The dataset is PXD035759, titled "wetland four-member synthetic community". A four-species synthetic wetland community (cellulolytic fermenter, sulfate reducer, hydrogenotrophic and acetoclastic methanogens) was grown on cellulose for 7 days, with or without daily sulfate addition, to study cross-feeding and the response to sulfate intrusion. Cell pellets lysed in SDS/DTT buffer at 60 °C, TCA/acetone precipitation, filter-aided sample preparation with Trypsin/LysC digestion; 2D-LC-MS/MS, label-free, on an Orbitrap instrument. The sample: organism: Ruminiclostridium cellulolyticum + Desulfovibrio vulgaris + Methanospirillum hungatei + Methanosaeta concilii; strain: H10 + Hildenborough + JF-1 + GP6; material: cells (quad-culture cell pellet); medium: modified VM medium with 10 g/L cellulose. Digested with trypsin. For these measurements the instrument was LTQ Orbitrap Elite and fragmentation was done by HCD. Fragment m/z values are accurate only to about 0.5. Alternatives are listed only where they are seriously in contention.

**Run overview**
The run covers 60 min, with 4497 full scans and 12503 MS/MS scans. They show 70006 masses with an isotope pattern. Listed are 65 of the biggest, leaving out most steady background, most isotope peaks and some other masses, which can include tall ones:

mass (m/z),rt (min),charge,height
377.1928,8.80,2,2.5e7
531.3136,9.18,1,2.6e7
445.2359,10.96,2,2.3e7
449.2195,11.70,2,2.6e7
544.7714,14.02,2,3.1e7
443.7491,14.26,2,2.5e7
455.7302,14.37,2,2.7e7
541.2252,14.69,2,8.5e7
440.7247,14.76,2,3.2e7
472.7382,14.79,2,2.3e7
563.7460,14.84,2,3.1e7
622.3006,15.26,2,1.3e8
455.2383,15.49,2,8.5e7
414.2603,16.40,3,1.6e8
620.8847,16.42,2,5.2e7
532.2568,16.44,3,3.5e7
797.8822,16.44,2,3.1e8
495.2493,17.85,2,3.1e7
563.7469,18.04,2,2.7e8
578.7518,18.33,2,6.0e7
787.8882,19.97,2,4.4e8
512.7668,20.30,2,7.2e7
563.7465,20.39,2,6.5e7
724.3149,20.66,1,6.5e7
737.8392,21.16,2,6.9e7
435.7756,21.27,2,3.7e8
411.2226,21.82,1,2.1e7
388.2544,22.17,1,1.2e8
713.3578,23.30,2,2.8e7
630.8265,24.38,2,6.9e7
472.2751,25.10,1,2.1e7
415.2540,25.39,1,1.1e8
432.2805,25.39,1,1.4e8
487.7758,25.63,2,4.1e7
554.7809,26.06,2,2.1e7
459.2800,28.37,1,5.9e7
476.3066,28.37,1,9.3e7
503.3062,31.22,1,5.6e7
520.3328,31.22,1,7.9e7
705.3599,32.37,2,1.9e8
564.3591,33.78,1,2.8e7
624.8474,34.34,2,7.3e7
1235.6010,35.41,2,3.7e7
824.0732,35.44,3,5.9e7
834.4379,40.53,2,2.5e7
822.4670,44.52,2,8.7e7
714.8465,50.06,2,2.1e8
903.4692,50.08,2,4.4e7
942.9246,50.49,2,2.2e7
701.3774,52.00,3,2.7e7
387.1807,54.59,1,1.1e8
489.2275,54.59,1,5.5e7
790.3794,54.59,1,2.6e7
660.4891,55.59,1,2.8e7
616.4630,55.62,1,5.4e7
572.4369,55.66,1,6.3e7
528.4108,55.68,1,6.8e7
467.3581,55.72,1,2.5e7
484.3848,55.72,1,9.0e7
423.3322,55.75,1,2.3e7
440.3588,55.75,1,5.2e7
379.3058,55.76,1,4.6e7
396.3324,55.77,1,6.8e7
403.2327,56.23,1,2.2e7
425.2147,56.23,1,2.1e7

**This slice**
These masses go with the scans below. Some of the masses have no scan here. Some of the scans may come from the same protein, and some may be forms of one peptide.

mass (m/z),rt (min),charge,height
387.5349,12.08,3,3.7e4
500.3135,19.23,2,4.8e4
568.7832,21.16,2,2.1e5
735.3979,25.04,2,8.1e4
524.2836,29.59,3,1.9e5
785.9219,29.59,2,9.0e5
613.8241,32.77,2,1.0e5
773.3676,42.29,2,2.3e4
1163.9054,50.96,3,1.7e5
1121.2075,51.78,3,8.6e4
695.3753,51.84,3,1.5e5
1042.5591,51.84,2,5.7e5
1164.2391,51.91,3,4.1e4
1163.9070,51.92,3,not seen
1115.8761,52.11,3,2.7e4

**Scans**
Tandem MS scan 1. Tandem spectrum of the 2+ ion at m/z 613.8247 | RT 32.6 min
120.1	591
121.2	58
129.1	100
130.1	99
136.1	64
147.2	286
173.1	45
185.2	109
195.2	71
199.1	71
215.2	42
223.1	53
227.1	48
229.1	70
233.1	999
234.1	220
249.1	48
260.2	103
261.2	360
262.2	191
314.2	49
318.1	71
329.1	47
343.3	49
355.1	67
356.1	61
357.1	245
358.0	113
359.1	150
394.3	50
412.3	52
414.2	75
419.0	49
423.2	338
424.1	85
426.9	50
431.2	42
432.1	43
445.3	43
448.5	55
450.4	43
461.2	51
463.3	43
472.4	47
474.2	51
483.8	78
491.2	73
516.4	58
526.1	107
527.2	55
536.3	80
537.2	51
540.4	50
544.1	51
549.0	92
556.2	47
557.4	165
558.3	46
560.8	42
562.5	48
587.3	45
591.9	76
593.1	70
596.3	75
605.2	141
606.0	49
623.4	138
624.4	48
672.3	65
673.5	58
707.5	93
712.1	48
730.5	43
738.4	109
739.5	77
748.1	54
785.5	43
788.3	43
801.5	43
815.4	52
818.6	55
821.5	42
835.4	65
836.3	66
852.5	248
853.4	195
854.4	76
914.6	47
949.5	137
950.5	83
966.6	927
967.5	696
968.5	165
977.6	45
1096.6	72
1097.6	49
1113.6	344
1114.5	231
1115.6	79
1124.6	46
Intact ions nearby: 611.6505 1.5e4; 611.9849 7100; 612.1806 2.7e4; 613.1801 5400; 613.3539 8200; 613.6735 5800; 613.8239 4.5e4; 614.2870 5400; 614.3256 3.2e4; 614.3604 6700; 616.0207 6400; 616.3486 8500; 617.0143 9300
Fragment assignments:
| m/z | ion |
|---|---|
| 120.1 | immonium F |
| 129.1 | y1-18 |
| 136.1 | immonium Y |
| 147.2 | y1 |
| 233.1 | a2 |
| 260.2 | y2 |
| 261.2 | b2 |
| 423.2 | y3 |
| 424.1 | y3 isotope |
| 472.4 | b4-17 |
| 536.3 | y4 |
| 557.4 | y9^2+ |
| 587.3 | b5-17 |
| 605.2 | parent-18^2+ |
| 623.4 | y5 |
| 624.4 | y5 isotope |
| 738.4 | y6 |
| 835.4 | y7-17 |
| 852.5 | y7 |
| 949.5 | y8-17 or b8-18 |
| 966.6 | y8 |
| 1096.6 | y9-17 |
| 1097.6 | y9-17 isotope |
| 1113.6 | y9 |
| 1114.5 | y9 isotope |
Sequence: IFNNDSIYIK, probability 0.99

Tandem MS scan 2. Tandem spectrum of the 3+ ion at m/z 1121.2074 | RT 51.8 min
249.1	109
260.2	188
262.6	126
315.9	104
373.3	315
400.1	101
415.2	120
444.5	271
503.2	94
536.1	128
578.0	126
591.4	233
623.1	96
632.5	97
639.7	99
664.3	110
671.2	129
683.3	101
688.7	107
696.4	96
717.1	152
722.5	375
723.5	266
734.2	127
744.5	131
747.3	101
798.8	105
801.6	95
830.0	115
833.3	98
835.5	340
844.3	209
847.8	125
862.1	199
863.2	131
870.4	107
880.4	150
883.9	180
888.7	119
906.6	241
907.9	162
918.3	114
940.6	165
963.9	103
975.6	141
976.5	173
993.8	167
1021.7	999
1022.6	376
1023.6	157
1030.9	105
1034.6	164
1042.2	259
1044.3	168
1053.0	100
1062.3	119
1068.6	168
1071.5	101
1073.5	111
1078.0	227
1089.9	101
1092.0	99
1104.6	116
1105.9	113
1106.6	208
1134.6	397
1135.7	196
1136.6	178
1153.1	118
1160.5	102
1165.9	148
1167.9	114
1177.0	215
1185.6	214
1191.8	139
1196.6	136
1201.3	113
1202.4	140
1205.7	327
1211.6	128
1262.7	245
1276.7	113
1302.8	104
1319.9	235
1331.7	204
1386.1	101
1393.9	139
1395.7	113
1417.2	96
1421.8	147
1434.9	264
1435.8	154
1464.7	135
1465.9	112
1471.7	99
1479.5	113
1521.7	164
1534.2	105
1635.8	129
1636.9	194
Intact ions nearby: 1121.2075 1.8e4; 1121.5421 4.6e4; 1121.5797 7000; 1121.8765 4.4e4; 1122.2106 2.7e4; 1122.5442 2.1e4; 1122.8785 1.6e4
Fragment assignments:
| m/z | ion |
|---|---|
| 249.1 | a2 |
| 260.2 | y2 |
| 373.3 | y3 |
| 444.5 | y4 |
| 591.4 | b5 |
| 722.5 | y6 |
| 835.5 | y7 |
| 880.4 | b8 |
| 906.6 | y8 |
| 975.6 | b9-18 |
| 1021.7 | y9 |
| 1022.6 | y9 isotope |
| 1042.2 | y19^2+ |
| 1134.6 | y10 |
| 1135.7 | y10 isotope |
| 1205.7 | y11 |
| 1262.7 | b12-17 |
| 1319.9 | y12 |
| 1393.9 | b13 |
| 1434.9 | y13 |
| 1435.8 | y13 isotope |
| 1464.7 | b14 |
| 1465.9 | b14 isotope |
| 1521.7 | y14 |
| 1635.8 | y15 |
Sequence: YLLNSSTTINTANADM[+15.9949]NSDNAIDAIDYALLK, probability 0.99

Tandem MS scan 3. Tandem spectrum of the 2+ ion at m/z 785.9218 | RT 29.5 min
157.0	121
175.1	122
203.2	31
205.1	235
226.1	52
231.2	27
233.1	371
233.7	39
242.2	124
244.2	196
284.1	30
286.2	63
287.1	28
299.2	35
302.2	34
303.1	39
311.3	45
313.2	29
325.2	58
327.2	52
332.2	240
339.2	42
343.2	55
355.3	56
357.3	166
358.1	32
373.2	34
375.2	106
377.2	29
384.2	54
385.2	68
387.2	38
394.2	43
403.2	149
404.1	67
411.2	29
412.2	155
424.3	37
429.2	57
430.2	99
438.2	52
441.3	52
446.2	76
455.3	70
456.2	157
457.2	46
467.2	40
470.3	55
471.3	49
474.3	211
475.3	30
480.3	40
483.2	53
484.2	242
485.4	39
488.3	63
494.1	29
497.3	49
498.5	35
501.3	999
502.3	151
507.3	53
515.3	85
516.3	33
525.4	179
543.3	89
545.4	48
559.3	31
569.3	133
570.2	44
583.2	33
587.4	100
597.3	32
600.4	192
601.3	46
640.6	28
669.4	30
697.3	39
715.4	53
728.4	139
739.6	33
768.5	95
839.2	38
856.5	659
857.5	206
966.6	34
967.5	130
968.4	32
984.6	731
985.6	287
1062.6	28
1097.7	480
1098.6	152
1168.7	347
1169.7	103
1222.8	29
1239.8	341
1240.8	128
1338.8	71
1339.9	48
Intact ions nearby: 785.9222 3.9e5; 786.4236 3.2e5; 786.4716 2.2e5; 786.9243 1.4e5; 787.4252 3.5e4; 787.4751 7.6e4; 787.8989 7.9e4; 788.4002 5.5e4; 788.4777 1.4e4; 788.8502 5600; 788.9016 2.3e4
Fragment assignments:
| m/z | ion |
|---|---|
| 175.1 | y1 |
| 205.1 | a2 |
| 233.1 | b2 |
| 286.2 | y2-17 |
| 303.1 | y2 |
| 332.2 | b3 |
| 375.2 | a4 |
| 385.2 | b4-18 |
| 387.2 | y3-17 |
| 403.2 | b4 |
| 446.2 | a5 |
| 456.2 | b5-18 |
| 457.2 | b5-18 isotope |
| 474.3 | b5 |
| 475.3 | b5 isotope |
| 501.3 | y4 |
| 502.3 | y4 isotope |
| 559.3 | a6 |
| 569.3 | b6-18 |
| 570.2 | b6-18 isotope |
| 587.4 | b6 |
| 600.4 | y5 |
| 601.3 | y5 isotope |
| 697.3 | b7-18 |
| 715.4 | b7 |
| 728.4 | y6 |
| 768.5 | b8-18 or y7-17 |
| 856.5 | y8 |
| 857.5 | y8 isotope |
| 966.6 | y9-18 |
| 967.5 | y9-17 |
| 968.4 | y9-17 isotope |
| 984.6 | y9 |
| 985.6 | y9 isotope |
| 1097.7 | y10 |
| 1098.6 | y10 isotope |
| 1168.7 | y11 |
| 1169.7 | y11 isotope |
| 1222.8 | y12-17 |
| 1239.8 | y12 |
| 1240.8 | y12 isotope |
| 1338.8 | y13 |
| 1339.9 | y13 isotope |
Sequence: TMVAALQAGQVPTQR, probability 0.99

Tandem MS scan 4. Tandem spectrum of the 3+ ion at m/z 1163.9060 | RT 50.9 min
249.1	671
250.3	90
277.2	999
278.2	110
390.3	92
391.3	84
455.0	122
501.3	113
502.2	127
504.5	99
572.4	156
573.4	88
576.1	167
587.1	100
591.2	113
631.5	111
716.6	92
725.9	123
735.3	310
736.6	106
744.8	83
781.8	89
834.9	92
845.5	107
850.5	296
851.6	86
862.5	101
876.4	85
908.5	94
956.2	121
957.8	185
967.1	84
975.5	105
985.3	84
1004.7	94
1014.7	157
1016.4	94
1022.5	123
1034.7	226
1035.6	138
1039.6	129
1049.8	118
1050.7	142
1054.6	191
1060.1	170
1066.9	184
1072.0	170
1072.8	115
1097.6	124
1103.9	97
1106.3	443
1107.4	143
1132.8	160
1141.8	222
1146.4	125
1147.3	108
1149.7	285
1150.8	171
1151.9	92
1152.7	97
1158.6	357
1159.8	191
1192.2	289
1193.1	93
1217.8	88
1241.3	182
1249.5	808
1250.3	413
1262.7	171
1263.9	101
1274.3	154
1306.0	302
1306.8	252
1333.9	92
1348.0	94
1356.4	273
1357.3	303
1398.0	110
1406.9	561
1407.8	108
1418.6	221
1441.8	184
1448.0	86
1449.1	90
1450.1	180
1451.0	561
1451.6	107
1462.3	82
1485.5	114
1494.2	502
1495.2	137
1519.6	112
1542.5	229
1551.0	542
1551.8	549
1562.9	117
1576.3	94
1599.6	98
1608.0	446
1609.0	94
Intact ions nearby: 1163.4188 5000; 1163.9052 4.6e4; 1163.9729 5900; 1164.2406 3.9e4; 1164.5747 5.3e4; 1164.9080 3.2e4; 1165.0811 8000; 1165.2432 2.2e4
Relative to scan 2, this peptide measures about 128.10 Da heavier. Moved by the same mass: scan 2's y3 to 501.3 (y4 here), y4 to 572.4 (y5 here), y6 to 850.5 (y7 here), y8 to 1034.7 (y9 here), y9 to 1149.7 (y10 here).
Fragment assignments:
| m/z | ion |
|---|---|
| 249.1 | a2 |
| 277.2 | b2 |
| 390.3 | b3 |
| 501.3 | y4 |
| 572.4 | y5 |
| 850.5 | y7 |
| 851.6 | y7 isotope |
| 862.5 | b8-18 |
| 956.2 | y17^2+ |
| 975.5 | b9-18 |
| 1034.7 | y9 |
| 1035.6 | y9 isotope |
| 1106.3 | y20^2+ |
| 1141.8 | y21^2+ |
| 1149.7 | y10 |
| 1150.8 | y10 isotope |
| 1192.2 | y22^2+ |
| 1249.5 | y23^2+ |
| 1262.7 | y11 |
| 1263.9 | y11 isotope |
| 1306.0 | y24^2+ |
| 1333.9 | y12 |
| 1356.4 | y25^2+ |
| 1406.9 | y26^2+ |
| 1450.1 | y27^2+ |
| 1494.2 | y28^2+ |
| 1551.0 | y29^2+ |
| 1562.9 | y14 |
Sequence: YLLNSSTTINTANADM[+15.9949]NSDNAIDAIDYALLKK, probability 0.99

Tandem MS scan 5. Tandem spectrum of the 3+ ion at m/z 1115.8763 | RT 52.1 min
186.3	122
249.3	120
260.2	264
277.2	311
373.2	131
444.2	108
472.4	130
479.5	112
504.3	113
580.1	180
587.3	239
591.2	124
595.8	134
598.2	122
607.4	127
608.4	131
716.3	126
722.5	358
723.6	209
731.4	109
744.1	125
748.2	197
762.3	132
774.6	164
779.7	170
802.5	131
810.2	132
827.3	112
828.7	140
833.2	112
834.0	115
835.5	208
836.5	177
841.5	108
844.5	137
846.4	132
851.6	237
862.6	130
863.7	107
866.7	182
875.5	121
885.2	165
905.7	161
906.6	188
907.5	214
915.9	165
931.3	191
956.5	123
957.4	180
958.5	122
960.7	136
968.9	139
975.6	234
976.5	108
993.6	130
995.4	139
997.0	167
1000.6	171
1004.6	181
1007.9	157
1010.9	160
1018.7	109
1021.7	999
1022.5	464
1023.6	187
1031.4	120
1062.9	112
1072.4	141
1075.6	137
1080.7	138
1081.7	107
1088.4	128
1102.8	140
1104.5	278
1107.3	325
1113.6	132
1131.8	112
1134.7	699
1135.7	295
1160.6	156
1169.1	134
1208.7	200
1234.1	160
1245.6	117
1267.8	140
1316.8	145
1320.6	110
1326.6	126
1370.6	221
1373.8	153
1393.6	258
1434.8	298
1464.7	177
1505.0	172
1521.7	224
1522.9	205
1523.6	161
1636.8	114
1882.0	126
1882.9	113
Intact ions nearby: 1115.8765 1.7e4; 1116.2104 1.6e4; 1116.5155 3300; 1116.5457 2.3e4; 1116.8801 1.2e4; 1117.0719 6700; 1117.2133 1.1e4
Against scan 2, the neutral mass is about 15.99 Da lighter. The peaks in common include that scan's y4, y6, y7, y8, y9, y10, y13 and y14.
Fragment assignments:
| m/z | ion |
|---|---|
| 249.3 | a2 |
| 260.2 | y2 |
| 277.2 | b2 |
| 373.2 | y3 |
| 444.2 | y4 |
| 504.3 | b4 |
| 607.4 | y5 |
| 722.5 | y6 |
| 723.6 | y6 isotope |
| 835.5 | y7 |
| 862.6 | b8-18 |
| 906.6 | y8 |
| 956.5 | b18^2+ |
| 975.6 | b9-18 |
| 976.5 | b9-18 isotope |
| 993.6 | b9 |
| 1004.6 | y9-17 |
| 1021.7 | y9 |
| 1022.5 | y9 isotope |
| 1134.7 | y10 |
| 1135.7 | y10 isotope |
| 1208.7 | b11 |
| 1393.6 | b13 |
| 1434.8 | y13 |
| 1464.7 | b14 |
| 1521.7 | y14 |
| 1522.9 | y14 isotope |
| 1882.0 | y17 |
| 1882.9 | y17 isotope |
Sequence: YLLNSSTTINTANADMNSDNAIDAIDYALLK, probability 0.99

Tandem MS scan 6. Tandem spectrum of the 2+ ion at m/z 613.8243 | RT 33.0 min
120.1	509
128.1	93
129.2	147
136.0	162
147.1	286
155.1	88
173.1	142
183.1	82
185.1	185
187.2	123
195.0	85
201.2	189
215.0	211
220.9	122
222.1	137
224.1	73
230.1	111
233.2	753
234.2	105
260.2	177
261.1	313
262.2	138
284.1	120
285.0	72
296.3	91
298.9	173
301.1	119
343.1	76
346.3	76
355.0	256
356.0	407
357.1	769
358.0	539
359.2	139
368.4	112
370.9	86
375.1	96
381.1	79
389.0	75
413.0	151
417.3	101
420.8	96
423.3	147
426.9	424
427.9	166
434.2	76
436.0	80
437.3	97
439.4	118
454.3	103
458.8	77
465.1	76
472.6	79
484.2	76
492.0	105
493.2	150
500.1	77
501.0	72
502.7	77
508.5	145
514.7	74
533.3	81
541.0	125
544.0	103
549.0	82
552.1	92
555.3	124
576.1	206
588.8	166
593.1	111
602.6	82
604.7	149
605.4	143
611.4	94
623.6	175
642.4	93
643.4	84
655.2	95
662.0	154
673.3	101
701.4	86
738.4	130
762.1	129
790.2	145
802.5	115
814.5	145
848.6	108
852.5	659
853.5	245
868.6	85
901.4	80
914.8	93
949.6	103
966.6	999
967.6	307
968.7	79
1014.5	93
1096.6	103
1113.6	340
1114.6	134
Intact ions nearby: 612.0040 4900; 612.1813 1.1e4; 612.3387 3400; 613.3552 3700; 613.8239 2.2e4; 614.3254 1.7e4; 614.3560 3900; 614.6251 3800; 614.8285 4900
Same precursor as scan 1 and at about the same time. Shared peaks include that scan's y1, y2, y3, y5, y6, y7, y8 and y9.
Fragment assignments:
| m/z | ion |
|---|---|
| 120.1 | immonium F |
| 129.2 | y1-18 |
| 136.0 | immonium Y |
| 147.1 | y1 |
| 233.2 | a2 |
| 260.2 | y2 |
| 261.1 | b2 |
| 357.1 | b3-18 |
| 375.1 | b3 |
| 423.3 | y3 |
| 426.9 | y7^2+ |
| 623.6 | y5 |
| 673.3 | b6-18 |
| 738.4 | y6 |
| 852.5 | y7 |
| 853.5 | y7 isotope |
| 949.6 | b8-18 or y8-17 |
| 966.6 | y8 |
| 967.6 | y8 isotope |
| 1096.6 | y9-17 |
| 1113.6 | y9 |
| 1114.6 | y9 isotope |
Sequence: IFNNDSIYIK, probability 0.99

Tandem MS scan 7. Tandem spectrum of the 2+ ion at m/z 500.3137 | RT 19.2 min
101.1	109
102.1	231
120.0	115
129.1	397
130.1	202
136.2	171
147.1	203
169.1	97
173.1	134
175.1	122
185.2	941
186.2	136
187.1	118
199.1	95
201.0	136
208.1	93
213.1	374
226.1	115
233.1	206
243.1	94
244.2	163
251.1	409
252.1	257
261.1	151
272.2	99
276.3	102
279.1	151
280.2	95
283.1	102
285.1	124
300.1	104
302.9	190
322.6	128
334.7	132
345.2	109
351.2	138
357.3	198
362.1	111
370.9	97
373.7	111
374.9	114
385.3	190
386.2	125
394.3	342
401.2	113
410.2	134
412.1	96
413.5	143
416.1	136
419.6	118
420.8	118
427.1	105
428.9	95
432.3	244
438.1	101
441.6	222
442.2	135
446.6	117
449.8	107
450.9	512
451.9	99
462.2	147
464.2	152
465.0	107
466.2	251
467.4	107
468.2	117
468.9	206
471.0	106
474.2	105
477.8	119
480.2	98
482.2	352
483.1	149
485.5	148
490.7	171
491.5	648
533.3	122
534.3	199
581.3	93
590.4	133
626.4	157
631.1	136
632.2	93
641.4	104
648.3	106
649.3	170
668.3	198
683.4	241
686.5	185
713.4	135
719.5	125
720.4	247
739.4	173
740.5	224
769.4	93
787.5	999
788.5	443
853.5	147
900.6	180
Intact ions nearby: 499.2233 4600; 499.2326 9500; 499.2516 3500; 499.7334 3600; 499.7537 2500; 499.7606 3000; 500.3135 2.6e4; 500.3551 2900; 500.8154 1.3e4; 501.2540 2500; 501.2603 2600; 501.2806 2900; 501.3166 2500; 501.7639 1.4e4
Fragment assignments: nothing assigned
Sequence: unidentified

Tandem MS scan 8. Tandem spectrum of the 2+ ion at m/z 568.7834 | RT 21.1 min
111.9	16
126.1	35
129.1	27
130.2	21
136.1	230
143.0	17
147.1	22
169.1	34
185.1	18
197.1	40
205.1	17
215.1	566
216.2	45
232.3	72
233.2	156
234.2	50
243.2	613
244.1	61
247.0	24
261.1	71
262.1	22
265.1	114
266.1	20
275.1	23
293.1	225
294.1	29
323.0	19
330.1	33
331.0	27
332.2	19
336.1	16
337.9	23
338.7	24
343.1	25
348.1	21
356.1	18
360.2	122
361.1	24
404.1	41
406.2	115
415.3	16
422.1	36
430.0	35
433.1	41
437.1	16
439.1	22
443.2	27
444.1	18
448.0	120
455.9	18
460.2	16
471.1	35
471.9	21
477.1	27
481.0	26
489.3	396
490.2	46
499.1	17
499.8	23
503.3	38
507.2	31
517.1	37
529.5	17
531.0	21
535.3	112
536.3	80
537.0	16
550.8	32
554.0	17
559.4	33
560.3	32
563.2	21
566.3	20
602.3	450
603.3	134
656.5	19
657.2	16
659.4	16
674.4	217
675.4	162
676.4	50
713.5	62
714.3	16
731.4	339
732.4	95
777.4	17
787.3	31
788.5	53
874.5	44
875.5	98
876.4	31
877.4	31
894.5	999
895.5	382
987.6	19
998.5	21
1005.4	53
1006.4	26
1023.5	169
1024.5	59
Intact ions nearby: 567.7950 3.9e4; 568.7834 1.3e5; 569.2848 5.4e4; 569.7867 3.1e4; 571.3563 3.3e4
Fragment assignments:
| m/z | ion |
|---|---|
| 136.1 | immonium Y |
| 215.1 | a2 |
| 243.2 | b2 |
| 360.2 | y3 |
| 361.1 | y3 isotope |
| 406.2 | b3 |
| 448.0 | y7^2+ |
| 489.3 | y4 |
| 490.2 | y4 isotope |
| 535.3 | b4 |
| 602.3 | y5 |
| 603.3 | y5 isotope |
| 713.5 | y6-18 |
| 731.4 | y6 |
| 732.4 | y6 isotope |
| 777.4 | b6 |
| 894.5 | y7 |
| 895.5 | y7 isotope |
| 1005.4 | y8-18 |
| 1023.5 | y8 |
| 1024.5 | y8 isotope |
Sequence: LEYEIEQGR, probability 0.99

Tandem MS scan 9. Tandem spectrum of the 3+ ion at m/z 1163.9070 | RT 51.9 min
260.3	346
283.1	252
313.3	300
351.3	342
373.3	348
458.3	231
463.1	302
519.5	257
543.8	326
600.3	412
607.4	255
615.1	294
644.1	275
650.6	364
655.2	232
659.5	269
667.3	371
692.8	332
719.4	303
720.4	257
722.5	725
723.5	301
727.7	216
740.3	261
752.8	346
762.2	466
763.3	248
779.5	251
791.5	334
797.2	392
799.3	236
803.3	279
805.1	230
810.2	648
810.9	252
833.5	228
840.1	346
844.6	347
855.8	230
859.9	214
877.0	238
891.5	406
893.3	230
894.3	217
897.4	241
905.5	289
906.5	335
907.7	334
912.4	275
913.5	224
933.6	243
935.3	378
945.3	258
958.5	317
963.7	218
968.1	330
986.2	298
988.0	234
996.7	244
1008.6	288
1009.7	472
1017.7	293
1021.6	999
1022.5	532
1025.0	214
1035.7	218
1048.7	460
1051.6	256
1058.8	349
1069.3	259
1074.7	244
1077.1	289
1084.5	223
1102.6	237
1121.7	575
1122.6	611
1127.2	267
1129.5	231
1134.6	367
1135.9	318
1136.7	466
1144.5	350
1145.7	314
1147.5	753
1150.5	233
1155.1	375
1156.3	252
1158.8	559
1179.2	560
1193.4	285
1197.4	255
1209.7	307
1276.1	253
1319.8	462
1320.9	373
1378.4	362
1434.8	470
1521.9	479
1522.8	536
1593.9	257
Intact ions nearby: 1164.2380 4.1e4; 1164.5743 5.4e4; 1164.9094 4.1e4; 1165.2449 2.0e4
Compared with scan 2, the neutral mass is about 128.10 Da heavier. Shared peaks include that scan's y2, y3, y6, y8, y9, y10, y12 and y13. Shifted by that mass: that scan's b5 to 719.4 (b6 here), b8 to 1008.6 (b9 here).
Fragment assignments:
| m/z | ion |
|---|---|
| 260.3 | y2 |
| 373.3 | y3 |
| 607.4 | y5 |
| 719.4 | b6 |
| 722.5 | y6 |
| 723.5 | y6 isotope |
| 797.2 | b15^2+ |
| 906.5 | y8 |
| 1008.6 | b9 |
| 1021.6 | y9 |
| 1022.5 | y9 isotope |
| 1077.1 | b20-18^2+ |
| 1121.7 | b10 |
| 1134.6 | y10 |
| 1319.8 | y12 |
| 1320.9 | y12 isotope |
| 1434.8 | y13 |
| 1521.9 | y14 or b14 |
Sequence: KYLLNSSTTINTANADM[+15.9949]NSDNAIDAIDYALLK, probability 0.99

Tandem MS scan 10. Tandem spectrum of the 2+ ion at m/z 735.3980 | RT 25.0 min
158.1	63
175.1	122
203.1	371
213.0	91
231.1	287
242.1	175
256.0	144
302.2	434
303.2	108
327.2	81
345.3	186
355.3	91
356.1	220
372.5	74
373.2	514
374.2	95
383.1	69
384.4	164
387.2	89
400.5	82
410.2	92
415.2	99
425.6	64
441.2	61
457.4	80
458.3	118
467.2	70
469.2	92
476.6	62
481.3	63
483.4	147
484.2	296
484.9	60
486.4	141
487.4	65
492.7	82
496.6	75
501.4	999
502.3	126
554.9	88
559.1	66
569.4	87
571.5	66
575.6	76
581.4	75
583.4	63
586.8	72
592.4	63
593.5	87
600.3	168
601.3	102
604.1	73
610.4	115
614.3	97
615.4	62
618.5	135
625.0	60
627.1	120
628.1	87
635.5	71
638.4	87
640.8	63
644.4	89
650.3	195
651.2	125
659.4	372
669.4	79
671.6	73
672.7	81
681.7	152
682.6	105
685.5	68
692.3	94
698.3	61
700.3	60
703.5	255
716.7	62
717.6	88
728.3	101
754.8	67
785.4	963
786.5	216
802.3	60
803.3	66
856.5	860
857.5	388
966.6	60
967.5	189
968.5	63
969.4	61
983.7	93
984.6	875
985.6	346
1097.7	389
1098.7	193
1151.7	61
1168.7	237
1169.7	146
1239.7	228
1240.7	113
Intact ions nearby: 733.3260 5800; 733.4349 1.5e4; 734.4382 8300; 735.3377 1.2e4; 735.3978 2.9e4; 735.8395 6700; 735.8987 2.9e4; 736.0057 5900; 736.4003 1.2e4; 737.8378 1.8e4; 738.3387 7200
Compared with scan 3, the neutral mass is about 101.05 Da lighter. Shared peaks include that scan's y4, y5, y6, y8, y9, y10, y11 and y12. Moved by the same mass: that scan's b3 to 231.1 (b2 here), b4 to 302.2 (b3 here), b5 to 373.2 (b4 here), b6 to 486.4 (b5 here), b7 to 614.3 (b6 here).
Fragment assignments:
| m/z | ion |
|---|---|
| 158.1 | y1-17 |
| 175.1 | y1 |
| 203.1 | a2 |
| 231.1 | b2 |
| 302.2 | b3 |
| 303.2 | y2 |
| 345.3 | a4 |
| 355.3 | b4-18 |
| 373.2 | b4 |
| 374.2 | b4 isotope |
| 387.2 | y3-17 |
| 458.3 | a5 |
| 486.4 | b5 |
| 501.4 | y4 |
| 502.3 | y4 isotope |
| 583.4 | y5-17 |
| 600.3 | y5 |
| 614.3 | b6 |
| 685.5 | b7 |
| 728.3 | y6 |
| 785.4 | y7 |
| 786.5 | y7 isotope |
| 856.5 | y8 |
| 857.5 | y8 isotope |
| 966.6 | y9-18 |
| 967.5 | y9-17 |
| 968.5 | y9-17 isotope |
| 984.6 | y9 |
| 985.6 | y9 isotope |
| 1097.7 | y10 |
| 1098.7 | y10 isotope |
| 1151.7 | y11-17 |
| 1168.7 | y11 |
| 1169.7 | y11 isotope |
| 1239.7 | y12 |
| 1240.7 | y12 isotope |
Sequence: MVAALQAGQVPTQR, probability 0.99

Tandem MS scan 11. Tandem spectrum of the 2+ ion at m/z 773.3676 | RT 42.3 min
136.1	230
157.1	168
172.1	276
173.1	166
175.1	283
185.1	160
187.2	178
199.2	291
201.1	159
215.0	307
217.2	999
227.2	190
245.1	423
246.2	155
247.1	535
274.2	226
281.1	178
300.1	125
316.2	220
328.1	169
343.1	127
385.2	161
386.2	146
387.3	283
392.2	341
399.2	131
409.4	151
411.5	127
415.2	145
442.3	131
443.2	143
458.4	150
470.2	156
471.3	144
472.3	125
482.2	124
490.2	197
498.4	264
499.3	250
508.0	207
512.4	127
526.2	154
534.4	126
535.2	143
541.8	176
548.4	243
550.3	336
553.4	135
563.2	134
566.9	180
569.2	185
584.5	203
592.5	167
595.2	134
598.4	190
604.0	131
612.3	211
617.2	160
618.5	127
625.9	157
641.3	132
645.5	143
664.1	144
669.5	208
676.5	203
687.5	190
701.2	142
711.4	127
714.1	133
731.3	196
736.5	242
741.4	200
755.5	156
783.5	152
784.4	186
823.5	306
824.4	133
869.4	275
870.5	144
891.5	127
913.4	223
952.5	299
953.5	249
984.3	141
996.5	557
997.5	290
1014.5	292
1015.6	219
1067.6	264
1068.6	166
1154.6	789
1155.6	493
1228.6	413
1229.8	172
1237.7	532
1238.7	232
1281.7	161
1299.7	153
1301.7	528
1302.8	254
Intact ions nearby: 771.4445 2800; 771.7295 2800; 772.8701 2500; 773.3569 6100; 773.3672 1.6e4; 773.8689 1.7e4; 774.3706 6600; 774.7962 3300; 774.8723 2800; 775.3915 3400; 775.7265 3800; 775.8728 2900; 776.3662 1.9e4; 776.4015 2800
Fragment assignments:
| m/z | ion |
|---|---|
| 199.2 | a2 |
| 227.2 | b2 |
| 247.1 | y2 |
| 399.2 | b4 |
| 498.4 | b5 |
| 584.5 | a6 |
| 595.2 | b6-17 |
| 612.3 | b6 |
| 669.5 | b7 |
| 784.4 | b8 |
| 913.4 | b9 |
| 996.5 | b10-18 |
| 1014.5 | b10 |
| 1015.6 | b10 isotope |
| 1228.6 | b12 |
| 1229.8 | b12 isotope |
| 1281.7 | b13-18 |
| 1299.7 | b13 |
Sequence: LLGDVNGDETVDAID, probability 0.99

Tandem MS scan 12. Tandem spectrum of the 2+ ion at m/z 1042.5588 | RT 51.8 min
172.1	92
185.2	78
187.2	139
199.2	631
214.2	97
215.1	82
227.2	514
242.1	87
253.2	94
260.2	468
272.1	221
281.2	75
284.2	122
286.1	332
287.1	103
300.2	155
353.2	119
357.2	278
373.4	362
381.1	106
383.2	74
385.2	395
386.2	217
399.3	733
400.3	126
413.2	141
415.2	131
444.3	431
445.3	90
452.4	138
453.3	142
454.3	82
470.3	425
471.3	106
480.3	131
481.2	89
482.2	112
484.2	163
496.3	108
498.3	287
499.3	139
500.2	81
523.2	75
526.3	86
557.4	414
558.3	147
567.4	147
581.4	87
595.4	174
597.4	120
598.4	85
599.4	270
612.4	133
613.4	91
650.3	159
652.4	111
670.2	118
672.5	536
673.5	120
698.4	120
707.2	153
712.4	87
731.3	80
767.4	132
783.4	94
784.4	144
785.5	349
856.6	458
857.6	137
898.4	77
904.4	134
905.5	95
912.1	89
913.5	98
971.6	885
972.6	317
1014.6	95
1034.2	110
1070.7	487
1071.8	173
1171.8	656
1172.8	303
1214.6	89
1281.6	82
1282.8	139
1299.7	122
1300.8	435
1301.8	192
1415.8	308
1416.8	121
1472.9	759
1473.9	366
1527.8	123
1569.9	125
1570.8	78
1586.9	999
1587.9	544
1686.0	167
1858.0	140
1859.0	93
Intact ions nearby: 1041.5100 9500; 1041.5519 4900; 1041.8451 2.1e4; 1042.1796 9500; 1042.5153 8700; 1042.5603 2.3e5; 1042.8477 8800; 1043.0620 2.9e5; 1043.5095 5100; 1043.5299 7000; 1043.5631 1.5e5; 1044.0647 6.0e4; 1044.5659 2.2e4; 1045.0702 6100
Compared with scan 11, the neutral mass is about 538.38 Da heavier. Shared peaks include that scan's b2, b4, b5, b6, b8, b9, b10 and b13. Shifted by that mass: scan 11's y2 to 785.5 (y7 here).
Fragment assignments:
| m/z | ion |
|---|---|
| 199.2 | a2 |
| 227.2 | b2 |
| 260.2 | y2 |
| 284.2 | b3 |
| 373.4 | y3 |
| 399.3 | b4 |
| 400.3 | b4 isotope |
| 444.3 | y4 |
| 445.3 | y4 isotope |
| 480.3 | b5-18 |
| 498.3 | b5 |
| 557.4 | y5 |
| 558.3 | y5 isotope |
| 595.4 | b6-17 |
| 612.4 | b6 |
| 652.4 | b7-17 |
| 672.5 | y6 |
| 673.5 | y6 isotope |
| 767.4 | b8-17 |
| 784.4 | b8 |
| 785.5 | y7 |
| 856.6 | y8 |
| 857.6 | y8 isotope |
| 913.5 | b9 |
| 971.6 | y9 |
| 972.6 | y9 isotope |
| 1014.6 | b10 |
| 1070.7 | y10 |
| 1071.8 | y10 isotope |
| 1171.8 | y11 |
| 1172.8 | y11 isotope |
| 1281.6 | b13-18 |
| 1282.8 | y12-18 |
| 1299.7 | b13 |
| 1300.8 | y12 |
| 1301.8 | y12 isotope |
| 1415.8 | y13 |
| 1416.8 | y13 isotope |
| 1472.9 | y14 |
| 1473.9 | y14 isotope |
| 1527.8 | b15 |
| 1586.9 | y15 |
| 1587.9 | y15 isotope |
| 1686.0 | y16 |
| 1858.0 | y18 |
| 1859.0 | y18 isotope |
Sequence: LLGDVNGDETVDAIDLAILK, probability 0.99

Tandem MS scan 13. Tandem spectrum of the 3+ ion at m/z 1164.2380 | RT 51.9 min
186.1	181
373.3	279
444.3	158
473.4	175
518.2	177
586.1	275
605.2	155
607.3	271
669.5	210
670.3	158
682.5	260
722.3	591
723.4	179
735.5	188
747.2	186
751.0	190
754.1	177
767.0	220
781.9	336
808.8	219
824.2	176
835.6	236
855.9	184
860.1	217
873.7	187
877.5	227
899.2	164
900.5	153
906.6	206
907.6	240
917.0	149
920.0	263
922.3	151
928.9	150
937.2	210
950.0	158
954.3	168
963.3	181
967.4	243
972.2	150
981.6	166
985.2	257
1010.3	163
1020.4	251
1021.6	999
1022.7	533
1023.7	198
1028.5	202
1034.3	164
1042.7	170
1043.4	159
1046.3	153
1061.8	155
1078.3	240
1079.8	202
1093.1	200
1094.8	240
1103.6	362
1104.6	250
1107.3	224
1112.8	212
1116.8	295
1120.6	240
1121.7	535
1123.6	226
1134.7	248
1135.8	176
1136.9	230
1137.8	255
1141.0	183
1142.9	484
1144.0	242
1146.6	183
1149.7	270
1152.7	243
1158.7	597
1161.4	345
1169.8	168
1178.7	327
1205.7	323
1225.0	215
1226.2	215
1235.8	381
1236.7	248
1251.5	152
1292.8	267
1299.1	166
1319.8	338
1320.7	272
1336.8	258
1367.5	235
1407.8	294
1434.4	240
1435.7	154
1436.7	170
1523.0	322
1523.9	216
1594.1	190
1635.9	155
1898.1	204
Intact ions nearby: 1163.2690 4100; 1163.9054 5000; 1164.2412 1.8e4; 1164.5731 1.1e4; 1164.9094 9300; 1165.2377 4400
Fragment assignments:
| m/z | ion |
|---|---|
| 373.3 | y3 |
| 444.3 | y4 |
| 607.3 | y5 |
| 722.3 | y6 |
| 723.4 | y6 isotope |
| 835.6 | y7 |
| 906.6 | y8 |
| 907.6 | b8 |
| 985.2 | y18^2+ or b18^2+ |
| 1021.6 | y9 |
| 1022.7 | y9 isotope |
| 1028.5 | b19^2+ |
| 1121.7 | b10 |
| 1134.7 | y10 |
| 1135.8 | y10 isotope |
| 1142.9 | b21^2+ |
| 1169.8 | b22-18^2+ |
| 1178.7 | b22^2+ |
| 1205.7 | y11 |
| 1235.8 | b11 |
| 1236.7 | b11 isotope |
| 1292.8 | b24^2+ |
| 1319.8 | y12 |
| 1320.7 | y12 isotope |
| 1336.8 | b12 |
| 1407.8 | b13 |
| 1635.9 | y15 |
Sequence: KYLLNSSTTINTANADM[+15.9949]NSDNAIDAIDYALLK with an M+1 precursor, probability 0.50 / KYLLNSSTTINTANADM[+15.9949]NSDN[+0.9840]AIDAIDYALLK, probability 0.30 / KYLLNSSTTINTAN[+0.9840]ADM[+15.9949]NSDNAIDAIDYALLK, probability 0.05

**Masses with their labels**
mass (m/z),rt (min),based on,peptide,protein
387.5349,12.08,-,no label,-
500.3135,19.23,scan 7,no label,-
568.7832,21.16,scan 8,LEYEIEQGR,Cell division protein FtsA (B8I391)
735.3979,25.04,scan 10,MVAALQAGQVPTQR,celCCF
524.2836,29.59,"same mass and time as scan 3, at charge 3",TMVAALQAGQVPTQR,celCCF
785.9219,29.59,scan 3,TMVAALQAGQVPTQR,celCCF
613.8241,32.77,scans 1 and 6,IFNNDSIYIK,Cell division protein FtsA (B8I391)
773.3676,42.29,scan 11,LLGDVNGDETVDAID,celCCF
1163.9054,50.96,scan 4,YLLNSSTTINTANADM[+15.9949]NSDNAIDAIDYALLKK,celCCF
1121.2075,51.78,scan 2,YLLNSSTTINTANADM[+15.9949]NSDNAIDAIDYALLK,celCCF
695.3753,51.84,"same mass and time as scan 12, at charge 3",LLGDVNGDETVDAIDLAILK,celCCF
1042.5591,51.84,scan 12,LLGDVNGDETVDAIDLAILK,celCCF
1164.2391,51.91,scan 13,KYLLNSSTTINTANADM[+15.9949]NSDNAIDAIDYALLK with an M+1 precursor (modification uncertain),celCCF
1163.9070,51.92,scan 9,KYLLNSSTTINTANADM[+15.9949]NSDNAIDAIDYALLK,celCCF
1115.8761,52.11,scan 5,YLLNSSTTINTANADMNSDNAIDAIDYALLK,celCCF

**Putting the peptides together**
- Scans 1, 6 and 8: 2 peptides of Cell division protein FtsA (Ccel_1886, B8I391). These scans cover residues 107-115 and 482-491 of its 708 residues.
- Scans 2, 3, 4, 5, 9, 10, 11, 12 and 13: 7 peptides of Endoglucanase F (celCCF, P37698). These scans cover residues 621-635 and 664-716 of its 722 residues.